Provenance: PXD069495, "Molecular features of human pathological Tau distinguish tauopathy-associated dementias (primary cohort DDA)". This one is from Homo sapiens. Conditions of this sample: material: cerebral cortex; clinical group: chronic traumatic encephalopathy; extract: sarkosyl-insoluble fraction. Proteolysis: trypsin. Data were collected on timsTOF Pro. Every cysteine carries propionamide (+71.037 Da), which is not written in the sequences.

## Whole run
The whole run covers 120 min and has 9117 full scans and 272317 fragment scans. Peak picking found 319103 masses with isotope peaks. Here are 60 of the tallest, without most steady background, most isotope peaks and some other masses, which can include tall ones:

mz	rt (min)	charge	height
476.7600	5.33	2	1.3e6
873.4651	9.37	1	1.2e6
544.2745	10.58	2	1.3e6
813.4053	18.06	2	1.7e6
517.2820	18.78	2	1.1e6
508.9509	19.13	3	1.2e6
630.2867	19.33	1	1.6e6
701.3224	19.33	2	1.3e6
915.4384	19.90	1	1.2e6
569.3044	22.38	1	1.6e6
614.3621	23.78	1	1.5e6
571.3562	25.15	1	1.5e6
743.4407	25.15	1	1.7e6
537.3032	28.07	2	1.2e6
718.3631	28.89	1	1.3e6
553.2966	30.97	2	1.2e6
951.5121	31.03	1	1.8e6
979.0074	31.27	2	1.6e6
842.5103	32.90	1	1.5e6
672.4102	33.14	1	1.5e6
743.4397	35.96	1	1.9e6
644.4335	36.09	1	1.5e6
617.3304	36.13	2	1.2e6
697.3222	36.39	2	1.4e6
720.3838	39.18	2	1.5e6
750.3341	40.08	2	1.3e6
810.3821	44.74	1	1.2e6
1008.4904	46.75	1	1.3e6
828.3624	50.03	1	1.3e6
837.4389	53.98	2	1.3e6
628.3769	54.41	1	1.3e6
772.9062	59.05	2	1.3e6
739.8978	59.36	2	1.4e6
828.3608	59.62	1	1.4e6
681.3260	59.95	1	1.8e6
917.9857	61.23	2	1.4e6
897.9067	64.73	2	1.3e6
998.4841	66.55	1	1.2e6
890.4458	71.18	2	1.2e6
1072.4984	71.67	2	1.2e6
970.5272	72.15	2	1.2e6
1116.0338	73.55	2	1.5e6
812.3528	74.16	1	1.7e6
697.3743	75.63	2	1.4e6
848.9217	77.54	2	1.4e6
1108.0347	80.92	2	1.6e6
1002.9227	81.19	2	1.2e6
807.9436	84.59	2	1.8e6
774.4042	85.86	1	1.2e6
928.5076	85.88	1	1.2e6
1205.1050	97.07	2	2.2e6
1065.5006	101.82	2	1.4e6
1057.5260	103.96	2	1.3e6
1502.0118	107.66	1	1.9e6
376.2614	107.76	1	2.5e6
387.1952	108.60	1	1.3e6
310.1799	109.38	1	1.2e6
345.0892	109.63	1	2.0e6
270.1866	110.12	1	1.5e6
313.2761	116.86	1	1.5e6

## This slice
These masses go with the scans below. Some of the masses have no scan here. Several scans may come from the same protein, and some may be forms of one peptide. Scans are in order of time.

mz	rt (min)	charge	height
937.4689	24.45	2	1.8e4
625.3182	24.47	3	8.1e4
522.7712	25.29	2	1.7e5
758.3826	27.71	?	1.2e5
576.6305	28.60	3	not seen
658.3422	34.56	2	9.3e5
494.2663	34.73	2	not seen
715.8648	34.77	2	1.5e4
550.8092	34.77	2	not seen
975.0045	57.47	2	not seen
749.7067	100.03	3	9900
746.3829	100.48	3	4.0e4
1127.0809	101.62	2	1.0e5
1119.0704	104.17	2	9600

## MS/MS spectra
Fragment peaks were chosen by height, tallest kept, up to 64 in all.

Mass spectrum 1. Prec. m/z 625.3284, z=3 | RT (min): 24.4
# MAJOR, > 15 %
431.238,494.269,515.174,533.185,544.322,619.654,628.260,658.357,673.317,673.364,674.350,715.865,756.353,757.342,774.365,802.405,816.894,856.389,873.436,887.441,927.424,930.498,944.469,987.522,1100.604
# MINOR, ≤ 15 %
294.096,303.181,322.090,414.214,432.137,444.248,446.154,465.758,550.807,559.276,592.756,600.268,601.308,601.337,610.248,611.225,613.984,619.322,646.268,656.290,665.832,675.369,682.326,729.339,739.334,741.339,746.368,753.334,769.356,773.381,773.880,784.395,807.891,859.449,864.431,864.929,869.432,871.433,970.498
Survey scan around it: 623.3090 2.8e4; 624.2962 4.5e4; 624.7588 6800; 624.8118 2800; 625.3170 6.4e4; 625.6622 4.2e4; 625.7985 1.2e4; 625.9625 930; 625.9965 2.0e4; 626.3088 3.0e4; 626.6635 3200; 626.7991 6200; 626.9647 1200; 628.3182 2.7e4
What it could be:
#1 KLSDDNTIGKEEIQQR (0.99)
Source protein: Spectrin alpha chain, non-erythrocytic 1 (SPTAN1, Q13813)
Labelled peaks: 303.181 y2, 431.238 y3, 544.322 y4, 673.364 y5, 802.405 y6, 930.498 y7, 465.758 y7²⁺, 987.522 y8, 494.269 y8²⁺, 1100.604 y9, 550.807 y9²⁺, 601.337 y10²⁺, 658.357 y11²⁺, 715.865 y12²⁺, 773.381 y13²⁺, 816.894 y14²⁺, 873.436 y15²⁺, 444.248 b4, 559.276 b5, 673.317 b6, 774.365 b7, 887.441 b8, 944.469 b9, 601.308 b11²⁺, 665.832 b12²⁺, 414.214 y3-NH3, 784.395 y6-H2O, 970.498 y8-NH3, 807.891 y14-H2O²⁺, 864.431 y15-H2O²⁺, 864.929 y15-NH3²⁺, 656.290 b6-NH3, 756.353 b7-H2O, 757.342 b7-NH3, 869.432 b8-H2O, 746.368 a7, 859.449 a8, 619.322 precursor-H2O³⁺, 619.654 precursor-NH3³⁺, 432.137 int(SDDN), 446.154 int(DDNT), 773.880 y13²⁺ M+1
Likely co-fragmented peptide: M[Oxidation]CASSCDFVK, charge 2, m/z 624.76; its peaks: 322.090 b2, 682.326 y5, 769.356 y6, 856.389 y7, 927.424 y8

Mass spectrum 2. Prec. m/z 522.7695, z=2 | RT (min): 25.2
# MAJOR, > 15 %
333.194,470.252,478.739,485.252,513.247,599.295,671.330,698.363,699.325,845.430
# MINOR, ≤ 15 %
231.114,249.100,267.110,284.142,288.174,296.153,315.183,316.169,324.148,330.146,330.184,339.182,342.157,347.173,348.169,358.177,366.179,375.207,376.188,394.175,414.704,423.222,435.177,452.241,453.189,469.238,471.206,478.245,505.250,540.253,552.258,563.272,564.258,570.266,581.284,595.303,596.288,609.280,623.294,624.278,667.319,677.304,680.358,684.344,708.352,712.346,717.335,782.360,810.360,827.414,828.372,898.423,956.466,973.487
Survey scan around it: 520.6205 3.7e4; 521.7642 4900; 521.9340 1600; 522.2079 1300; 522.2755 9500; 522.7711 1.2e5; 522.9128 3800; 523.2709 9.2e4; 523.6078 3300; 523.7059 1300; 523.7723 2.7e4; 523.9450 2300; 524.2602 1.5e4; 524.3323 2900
What it could be:
#1 AQFVEHWK (0.99)
Source protein: Spectrin alpha chain, non-erythrocytic 1 (SPTAN1, Q13813)
Labelled peaks: 333.194 y2, 470.252 y3, 599.295 y4, 698.363 y5, 845.430 y6, 423.222 y6²⁺, 973.487 y7, 347.173 b3, 712.346 b6, 898.423 b7, 315.183 y2-H2O, 316.169 y2-NH3, 452.241 y3-H2O, 581.284 y4-H2O, 680.358 y5-H2O, 827.414 y6-H2O, 414.704 y6-NH3²⁺, 956.466 y7-NH3, 478.245 y7-H2O²⁺, 478.739 y7-NH3²⁺, 330.146 b3-NH3, 684.344 a6, 249.100 int(EH-H2O), 267.110 int(EH), 296.153 int(HW-CO), 324.148 int(HW), 348.169 int(VEH-H2O), 358.177 int(FVE-H2O), 366.179 int(VEH), 376.188 int(FVE), 435.177 int(EHW-H2O), 453.189 int(EHW), 513.247 int(FVEH), 552.258 int(VEHW)

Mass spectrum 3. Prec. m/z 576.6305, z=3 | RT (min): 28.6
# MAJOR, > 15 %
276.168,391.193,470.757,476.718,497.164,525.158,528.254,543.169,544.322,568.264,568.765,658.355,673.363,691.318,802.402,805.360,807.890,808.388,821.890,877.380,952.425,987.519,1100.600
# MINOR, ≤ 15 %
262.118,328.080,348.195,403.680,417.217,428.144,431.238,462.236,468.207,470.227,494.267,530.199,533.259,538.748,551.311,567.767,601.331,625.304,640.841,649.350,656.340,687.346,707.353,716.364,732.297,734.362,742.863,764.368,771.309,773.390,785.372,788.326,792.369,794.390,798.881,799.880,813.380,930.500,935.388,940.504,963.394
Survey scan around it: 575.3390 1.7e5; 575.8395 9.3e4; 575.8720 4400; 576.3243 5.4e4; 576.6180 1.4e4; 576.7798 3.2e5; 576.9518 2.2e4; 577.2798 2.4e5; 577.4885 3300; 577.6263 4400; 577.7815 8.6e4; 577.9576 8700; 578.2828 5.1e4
What it could be:
#1 LSD[Dehydrated]DNTIGKEEIQQR (0.40)
#2 LSDD[Dehydrated]NTIGKEEIQQR (0.40)
#3 LS[Dehydrated]DDNTIGKEEIQQR (0.10)
#4 something else (0.10)
Source protein: Spectrin alpha chain, non-erythrocytic 1 (SPTAN1, Q13813)
Labelled peaks for the first candidate: 431.238 y3, 544.322 y4, 673.363 y5, 802.402 y6, 930.500 y7, 987.519 y8, 494.267 y8²⁺, 1100.600 y9, 601.331 y10²⁺, 658.355 y11²⁺, 764.368 y13²⁺, 807.890 y14²⁺, 528.254 b10²⁺, 656.340 y5-NH3, 785.372 y6-NH3, 649.350 y11-H2O²⁺, 707.353 y12-NH3²⁺, 798.881 y14-H2O²⁺, 428.144 int(D[Dehydrated]DNT), 808.388 y14²⁺ M+1

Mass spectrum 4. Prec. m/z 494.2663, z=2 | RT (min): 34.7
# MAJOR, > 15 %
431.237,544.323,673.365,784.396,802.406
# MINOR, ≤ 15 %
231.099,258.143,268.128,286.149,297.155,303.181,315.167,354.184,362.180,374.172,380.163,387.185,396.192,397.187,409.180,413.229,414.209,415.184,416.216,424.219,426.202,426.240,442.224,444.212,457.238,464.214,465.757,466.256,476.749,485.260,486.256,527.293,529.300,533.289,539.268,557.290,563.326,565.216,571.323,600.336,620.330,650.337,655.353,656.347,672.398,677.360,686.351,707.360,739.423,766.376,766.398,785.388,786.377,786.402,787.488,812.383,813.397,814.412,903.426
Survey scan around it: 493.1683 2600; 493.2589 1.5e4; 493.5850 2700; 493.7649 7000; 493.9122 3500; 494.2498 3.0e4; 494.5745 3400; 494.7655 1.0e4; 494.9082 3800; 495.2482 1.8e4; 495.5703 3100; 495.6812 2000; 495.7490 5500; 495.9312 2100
Against scan 1, this peptide measures about 886.45 Da lighter. Recurring here: scan 1's y2, y3, y4, y5, y6 and y7²⁺.
What it could be:
#1 GKEEIQQR (0.99)
Source protein: Spectrin alpha chain, non-erythrocytic 1 (SPTAN1, Q13813)
Labelled peaks: 303.181 y2, 431.237 y3, 544.323 y4, 673.365 y5, 802.406 y6, 465.757 y7²⁺, 315.167 b3, 444.212 b4, 557.290 b5, 813.397 b7, 286.149 y2-NH3, 413.229 y3-H2O, 414.209 y3-NH3, 527.293 y4-NH3, 655.353 y5-H2O, 656.347 y5-NH3, 784.396 y6-H2O, 785.388 y6-NH3, 457.238 y7-NH3²⁺, 297.155 b3-H2O, 426.202 b4-H2O, 416.216 a4, 529.300 a5, 485.260 precursor-H2O²⁺, 258.143 int(KE)

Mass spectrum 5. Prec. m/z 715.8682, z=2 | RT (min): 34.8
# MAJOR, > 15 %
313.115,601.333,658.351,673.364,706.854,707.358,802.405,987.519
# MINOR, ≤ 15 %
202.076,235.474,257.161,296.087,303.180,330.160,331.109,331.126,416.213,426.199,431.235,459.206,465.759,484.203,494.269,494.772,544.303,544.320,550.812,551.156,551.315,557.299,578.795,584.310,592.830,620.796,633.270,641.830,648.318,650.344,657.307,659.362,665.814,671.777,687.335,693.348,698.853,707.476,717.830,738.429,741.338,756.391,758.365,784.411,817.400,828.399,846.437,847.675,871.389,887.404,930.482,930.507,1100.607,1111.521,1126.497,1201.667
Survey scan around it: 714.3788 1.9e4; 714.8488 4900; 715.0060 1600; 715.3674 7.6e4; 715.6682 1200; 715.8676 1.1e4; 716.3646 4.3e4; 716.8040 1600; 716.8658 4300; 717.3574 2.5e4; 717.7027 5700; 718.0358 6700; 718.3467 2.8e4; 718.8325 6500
Against scan 4, this peptide measures about 443.20 Da heavier. Recurring here: that scan's y2, y3, y4, y5, y6 and y7²⁺. Moved by the same mass: scan 4's b3 to 758.365 (b7 here), b4 to 887.404 (b8 here).
What it could be:
#1 DNTIGKEEIQQR (0.99)
Source protein: Spectrin alpha chain, non-erythrocytic 1 (SPTAN1, Q13813)
Labelled peaks: 303.180 y2, 431.235 y3, 544.320 y4, 673.364 y5, 802.405 y6, 930.507 y7, 465.759 y7²⁺, 987.519 y8, 494.269 y8²⁺, 1100.607 y9, 550.812 y9²⁺, 1201.667 y10, 601.333 y10²⁺, 658.351 y11²⁺, 331.126 b3, 758.365 b7, 887.404 b8, 313.115 b3-H2O, 426.199 b4-H2O, 484.203 b5-NH3, 741.338 b7-NH3, 1111.521 b10-NH3, 706.854 precursor-H2O²⁺, 707.358 precursor-NH3²⁺

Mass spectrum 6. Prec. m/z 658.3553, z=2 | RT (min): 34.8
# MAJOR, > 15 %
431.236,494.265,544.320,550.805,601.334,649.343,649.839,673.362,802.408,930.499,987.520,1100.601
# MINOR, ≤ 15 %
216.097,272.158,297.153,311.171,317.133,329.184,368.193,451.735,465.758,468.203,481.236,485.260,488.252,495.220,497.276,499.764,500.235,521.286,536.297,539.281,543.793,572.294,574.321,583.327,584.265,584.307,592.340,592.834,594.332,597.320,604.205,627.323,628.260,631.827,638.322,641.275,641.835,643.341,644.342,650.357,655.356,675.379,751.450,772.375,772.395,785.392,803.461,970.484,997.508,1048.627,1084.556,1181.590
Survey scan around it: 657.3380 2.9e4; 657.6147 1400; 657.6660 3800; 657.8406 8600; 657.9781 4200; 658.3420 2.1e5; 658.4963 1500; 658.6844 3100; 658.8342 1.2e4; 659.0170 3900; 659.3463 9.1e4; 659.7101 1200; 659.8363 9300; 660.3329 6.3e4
Compared with scan 5, this peptide measures about 115.03 Da lighter. Shared peaks include that scan's y6, y7, y7²⁺, y8, y8²⁺, y9, y9²⁺ and y10²⁺. Shifted by that mass: scan 5's b3 to 216.097 (b2 here), b7 to 643.341 (b6 here), b8 to 772.375 (b7 here).
What it could be:
#1 NTIGKEEIQQR (0.99)
Source protein: Spectrin alpha chain, non-erythrocytic 1 (SPTAN1, Q13813)
Labelled peaks: 431.236 y3, 544.320 y4, 673.362 y5, 802.408 y6, 930.499 y7, 465.758 y7²⁺, 987.520 y8, 494.265 y8²⁺, 1100.601 y9, 550.805 y9²⁺, 601.334 y10²⁺, 216.097 b2, 329.184 b3, 643.341 b6, 772.375 b7, 655.356 y5-H2O, 785.392 y6-NH3, 970.484 y8-NH3, 485.260 y8-H2O²⁺, 311.171 b3-H2O, 368.193 b4-H2O, 497.276 b5-NH3, 649.343 precursor-H2O²⁺, 649.839 precursor-NH3²⁺, 272.158 int(TIG), 500.235 int(EEIQ)

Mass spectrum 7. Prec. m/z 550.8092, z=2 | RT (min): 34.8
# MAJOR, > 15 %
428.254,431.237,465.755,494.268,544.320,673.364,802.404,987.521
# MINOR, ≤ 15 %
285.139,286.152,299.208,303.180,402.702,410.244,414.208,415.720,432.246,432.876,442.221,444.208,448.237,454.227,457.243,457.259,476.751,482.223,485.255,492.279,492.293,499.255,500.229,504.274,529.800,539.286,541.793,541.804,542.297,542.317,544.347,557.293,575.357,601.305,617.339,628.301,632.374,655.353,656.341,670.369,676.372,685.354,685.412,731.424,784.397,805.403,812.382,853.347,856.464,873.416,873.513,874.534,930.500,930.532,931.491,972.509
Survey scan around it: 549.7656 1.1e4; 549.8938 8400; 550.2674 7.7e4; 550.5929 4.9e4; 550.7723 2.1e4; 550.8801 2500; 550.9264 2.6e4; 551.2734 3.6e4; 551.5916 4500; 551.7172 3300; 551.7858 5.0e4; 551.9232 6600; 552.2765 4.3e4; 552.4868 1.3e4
Relative to scan 4, the neutral mass is about 113.09 Da heavier. Shared peaks include scan 4's y2, y3, y4, y5, y6 and y7²⁺. Moved by the same mass: that scan's b3 to 428.254 (b4 here), b4 to 557.293 (b5 here), b5 to 670.369 (b6 here).
What it could be:
#1 IGKEEIQQR (0.99)
Source protein: Spectrin alpha chain, non-erythrocytic 1 (SPTAN1, Q13813)
Labelled peaks: 303.180 y2, 431.237 y3, 544.320 y4, 673.364 y5, 802.404 y6, 930.500 y7, 465.755 y7²⁺, 987.521 y8, 494.268 y8²⁺, 299.208 b3, 428.254 b4, 557.293 b5, 670.369 b6, 286.152 y2-NH3, 414.208 y3-NH3, 655.353 y5-H2O, 656.341 y5-NH3, 784.397 y6-H2O, 457.243 y7-NH3²⁺, 485.255 y8-H2O²⁺, 410.244 b4-H2O, 539.286 b5-H2O, 541.804 precursor-H2O²⁺, 542.297 precursor-NH3²⁺, 444.208 int(GKEE), 499.255 int(EIQQ)

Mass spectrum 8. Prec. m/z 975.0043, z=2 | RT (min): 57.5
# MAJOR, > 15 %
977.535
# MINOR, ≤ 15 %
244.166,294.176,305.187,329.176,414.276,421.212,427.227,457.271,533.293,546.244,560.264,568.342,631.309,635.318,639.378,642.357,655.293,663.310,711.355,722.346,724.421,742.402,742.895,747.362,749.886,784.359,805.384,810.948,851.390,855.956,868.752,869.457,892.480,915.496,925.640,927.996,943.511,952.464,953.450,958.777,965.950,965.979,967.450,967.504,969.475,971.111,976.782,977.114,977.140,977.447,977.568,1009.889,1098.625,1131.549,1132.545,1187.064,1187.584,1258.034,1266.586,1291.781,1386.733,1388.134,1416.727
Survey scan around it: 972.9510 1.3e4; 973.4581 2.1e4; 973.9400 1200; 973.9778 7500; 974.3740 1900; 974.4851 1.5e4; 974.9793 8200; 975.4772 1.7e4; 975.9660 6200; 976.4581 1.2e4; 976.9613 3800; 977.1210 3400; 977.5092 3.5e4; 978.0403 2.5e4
What it could be: unassigned

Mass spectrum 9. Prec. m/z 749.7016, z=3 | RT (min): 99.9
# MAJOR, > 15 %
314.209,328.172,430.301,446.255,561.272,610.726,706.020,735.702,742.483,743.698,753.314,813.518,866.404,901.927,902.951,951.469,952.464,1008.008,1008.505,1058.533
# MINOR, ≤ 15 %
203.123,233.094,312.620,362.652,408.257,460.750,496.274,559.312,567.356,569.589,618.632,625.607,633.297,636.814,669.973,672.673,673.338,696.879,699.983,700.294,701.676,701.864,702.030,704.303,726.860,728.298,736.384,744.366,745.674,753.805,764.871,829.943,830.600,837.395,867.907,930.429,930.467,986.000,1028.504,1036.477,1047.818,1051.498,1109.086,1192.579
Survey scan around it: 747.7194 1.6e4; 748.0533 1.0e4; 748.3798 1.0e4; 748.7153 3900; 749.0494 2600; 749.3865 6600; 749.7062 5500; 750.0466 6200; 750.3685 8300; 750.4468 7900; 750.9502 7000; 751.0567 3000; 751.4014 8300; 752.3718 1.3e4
What it could be:
#1 MTLVASEDYGDTLAAIQGLLK with a calcium ion in place of two protons (+37.947 Da) (unlocalised) (0.40)
#2 something else (0.60)
Source protein: Spectrin alpha chain, non-erythrocytic 1 (SPTAN1, Q13813), if the peptide is right
Labelled peaks: 430.301 y4, 742.483 y7, 813.518 y8, 866.404 y16²⁺, 901.927 y17²⁺, 951.469 y18²⁺, 1008.008 y19²⁺, 1058.533 y20²⁺, 706.020 y20³⁺, 233.094 b2, 328.172 b3-H2O, 743.698 precursor-H2O³⁺, 314.209 int(TLV), 1008.505 y19²⁺ M+1

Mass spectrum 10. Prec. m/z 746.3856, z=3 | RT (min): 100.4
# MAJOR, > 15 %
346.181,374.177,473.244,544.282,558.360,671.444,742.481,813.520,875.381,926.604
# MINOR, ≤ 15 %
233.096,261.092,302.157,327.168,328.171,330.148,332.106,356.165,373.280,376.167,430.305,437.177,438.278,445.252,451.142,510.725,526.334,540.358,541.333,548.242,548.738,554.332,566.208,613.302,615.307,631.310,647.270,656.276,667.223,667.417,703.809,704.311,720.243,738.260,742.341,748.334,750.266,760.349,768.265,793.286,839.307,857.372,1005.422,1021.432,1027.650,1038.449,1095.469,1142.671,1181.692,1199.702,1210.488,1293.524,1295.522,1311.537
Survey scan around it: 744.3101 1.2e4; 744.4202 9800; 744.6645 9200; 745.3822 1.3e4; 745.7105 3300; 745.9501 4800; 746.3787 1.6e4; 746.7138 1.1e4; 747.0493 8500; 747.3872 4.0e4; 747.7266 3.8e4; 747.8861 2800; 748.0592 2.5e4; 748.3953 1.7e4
What it could be:
#1 [Formyl]-MTLVASEDYGDTLAAIQGLLK (0.65)
#2 MT[Formyl]LVASEDYGDTLAAIQGLLK (0.05)
#3 something else (0.30)
Source protein: Spectrin alpha chain, non-erythrocytic 1 (SPTAN1, Q13813), if the peptide is right
Labelled peaks for the first candidate: 373.280 y3, 430.305 y4, 558.360 y5, 671.444 y6, 742.481 y7, 813.520 y8, 926.604 y9, 1027.650 y10, 1142.671 y11, 1199.702 y12, 261.092 b2, 374.177 b3, 473.244 b4, 544.282 b5, 631.310 b6, 760.349 b7, 875.381 b8, 1038.449 b9, 1095.469 b10, 1210.488 b11, 1311.537 b12, 541.333 y5-NH3, 1181.692 y12-H2O, 356.165 b3-H2O, 613.302 b6-H2O, 742.341 b7-H2O, 857.372 b8-H2O, 1293.524 b12-H2O, 233.096 a2, 346.181 a3, 332.106 int(SED)

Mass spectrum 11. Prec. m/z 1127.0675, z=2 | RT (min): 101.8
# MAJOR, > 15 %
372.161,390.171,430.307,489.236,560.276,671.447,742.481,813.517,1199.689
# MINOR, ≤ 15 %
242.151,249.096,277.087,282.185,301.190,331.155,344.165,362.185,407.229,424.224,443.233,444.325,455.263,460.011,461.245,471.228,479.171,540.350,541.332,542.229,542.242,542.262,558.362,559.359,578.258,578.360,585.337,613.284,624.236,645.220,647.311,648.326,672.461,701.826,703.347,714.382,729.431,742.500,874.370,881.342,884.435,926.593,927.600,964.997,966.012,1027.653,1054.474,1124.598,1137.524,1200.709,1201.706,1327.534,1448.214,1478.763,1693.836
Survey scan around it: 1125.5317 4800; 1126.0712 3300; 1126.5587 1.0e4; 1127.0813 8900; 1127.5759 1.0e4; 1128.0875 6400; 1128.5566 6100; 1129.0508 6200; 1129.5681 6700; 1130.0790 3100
What it could be:
#1 [Formyl]-M[Oxidation]TLVASEDYGDTLAAIQGLLK (0.90)
Source protein: Spectrin alpha chain, non-erythrocytic 1 (SPTAN1, Q13813)
Labelled peaks: 430.307 y4, 558.362 y5, 671.447 y6, 742.481 y7, 813.517 y8, 926.593 y9, 1027.653 y10, 1199.689 y12, 1693.836 y16, 277.087 b2, 390.171 b3, 489.236 b4, 560.276 b5, 647.311 b6, 1327.534 b12, 541.332 y5-NH3, 372.161 b3-H2O, 471.228 b4-H2O, 542.262 b5-H2O, 461.245 a4, 242.151 int(IQ)

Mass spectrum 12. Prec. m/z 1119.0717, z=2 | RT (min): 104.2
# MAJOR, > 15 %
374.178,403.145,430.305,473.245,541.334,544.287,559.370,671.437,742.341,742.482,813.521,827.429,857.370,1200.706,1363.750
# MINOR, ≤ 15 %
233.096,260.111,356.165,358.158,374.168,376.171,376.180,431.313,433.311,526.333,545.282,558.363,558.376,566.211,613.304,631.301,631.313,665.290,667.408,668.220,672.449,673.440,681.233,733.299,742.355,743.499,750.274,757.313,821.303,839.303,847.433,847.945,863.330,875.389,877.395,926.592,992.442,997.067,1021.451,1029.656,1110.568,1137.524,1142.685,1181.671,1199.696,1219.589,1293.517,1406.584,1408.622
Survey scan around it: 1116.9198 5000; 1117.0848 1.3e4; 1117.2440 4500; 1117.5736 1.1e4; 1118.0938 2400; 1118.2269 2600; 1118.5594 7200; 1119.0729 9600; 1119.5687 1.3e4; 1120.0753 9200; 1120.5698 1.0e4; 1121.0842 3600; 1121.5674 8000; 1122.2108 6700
Compared with scan 11, the neutral mass is about 15.99 Da lighter. Recurring here: scan 11's y4, y5, y6, y7, y8, y9 and y12. Moved by the same mass: that scan's b3 to 374.178, b4 to 473.245, b5 to 544.287, b6 to 631.313.
What it could be:
#1 [Formyl]-MTLVASEDYGDTLAAIQGLLK (0.90)
Source protein: Spectrin alpha chain, non-erythrocytic 1 (SPTAN1, Q13813)
Labelled peaks: 430.305 y4, 558.363 y5, 671.437 y6, 742.482 y7, 813.521 y8, 926.592 y9, 1142.685 y11, 1199.696 y12, 847.433 y16²⁺, 374.178 b3, 473.245 b4, 544.287 b5, 631.313 b6, 875.389 b8, 541.334 y5-NH3, 1181.671 y12-H2O, 356.165 b3-H2O, 613.304 b6-H2O, 742.341 b7-H2O, 857.370 b8-H2O, 1293.517 b12-H2O, 233.096 a2, 1110.568 precursor-NH3²⁺, 403.145 int(ASED)

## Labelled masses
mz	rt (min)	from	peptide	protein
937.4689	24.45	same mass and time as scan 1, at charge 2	KLSDDNTIGKEEIQQR	SPTAN1
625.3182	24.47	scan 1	KLSDDNTIGKEEIQQR	SPTAN1
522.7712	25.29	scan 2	AQFVEHWK	SPTAN1
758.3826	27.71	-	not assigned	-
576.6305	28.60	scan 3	LSD[Dehydrated]DNTIGKEEIQQR (site uncertain)	SPTAN1
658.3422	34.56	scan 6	NTIGKEEIQQR	SPTAN1
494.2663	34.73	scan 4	GKEEIQQR	SPTAN1
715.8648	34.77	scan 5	DNTIGKEEIQQR	SPTAN1
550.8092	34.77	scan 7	IGKEEIQQR	SPTAN1
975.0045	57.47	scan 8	not assigned	-
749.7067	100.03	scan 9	MTLVASEDYGDTLAAIQGLLK plus a calcium ion in place of two protons (+37.947 Da), site not determined (only a guess)	SPTAN1, if the peptide is right
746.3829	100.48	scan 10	[Formyl]-MTLVASEDYGDTLAAIQGLLK (uncertain)	SPTAN1, if the peptide is right
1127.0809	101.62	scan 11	[Formyl]-M[Oxidation]TLVASEDYGDTLAAIQGLLK	SPTAN1
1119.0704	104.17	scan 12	[Formyl]-MTLVASEDYGDTLAAIQGLLK	SPTAN1

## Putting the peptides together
- Scans 1, 2, 3, 4, 5, 6, 7, 11 and 12: 8 peptides of Spectrin alpha chain, non-erythrocytic 1 (SPTAN1, Q13813). These scans cover residues 1829-1844, 1846-1853 and 1890-1910 of its 2472 residues. Scans 9 and 10 may belong here too.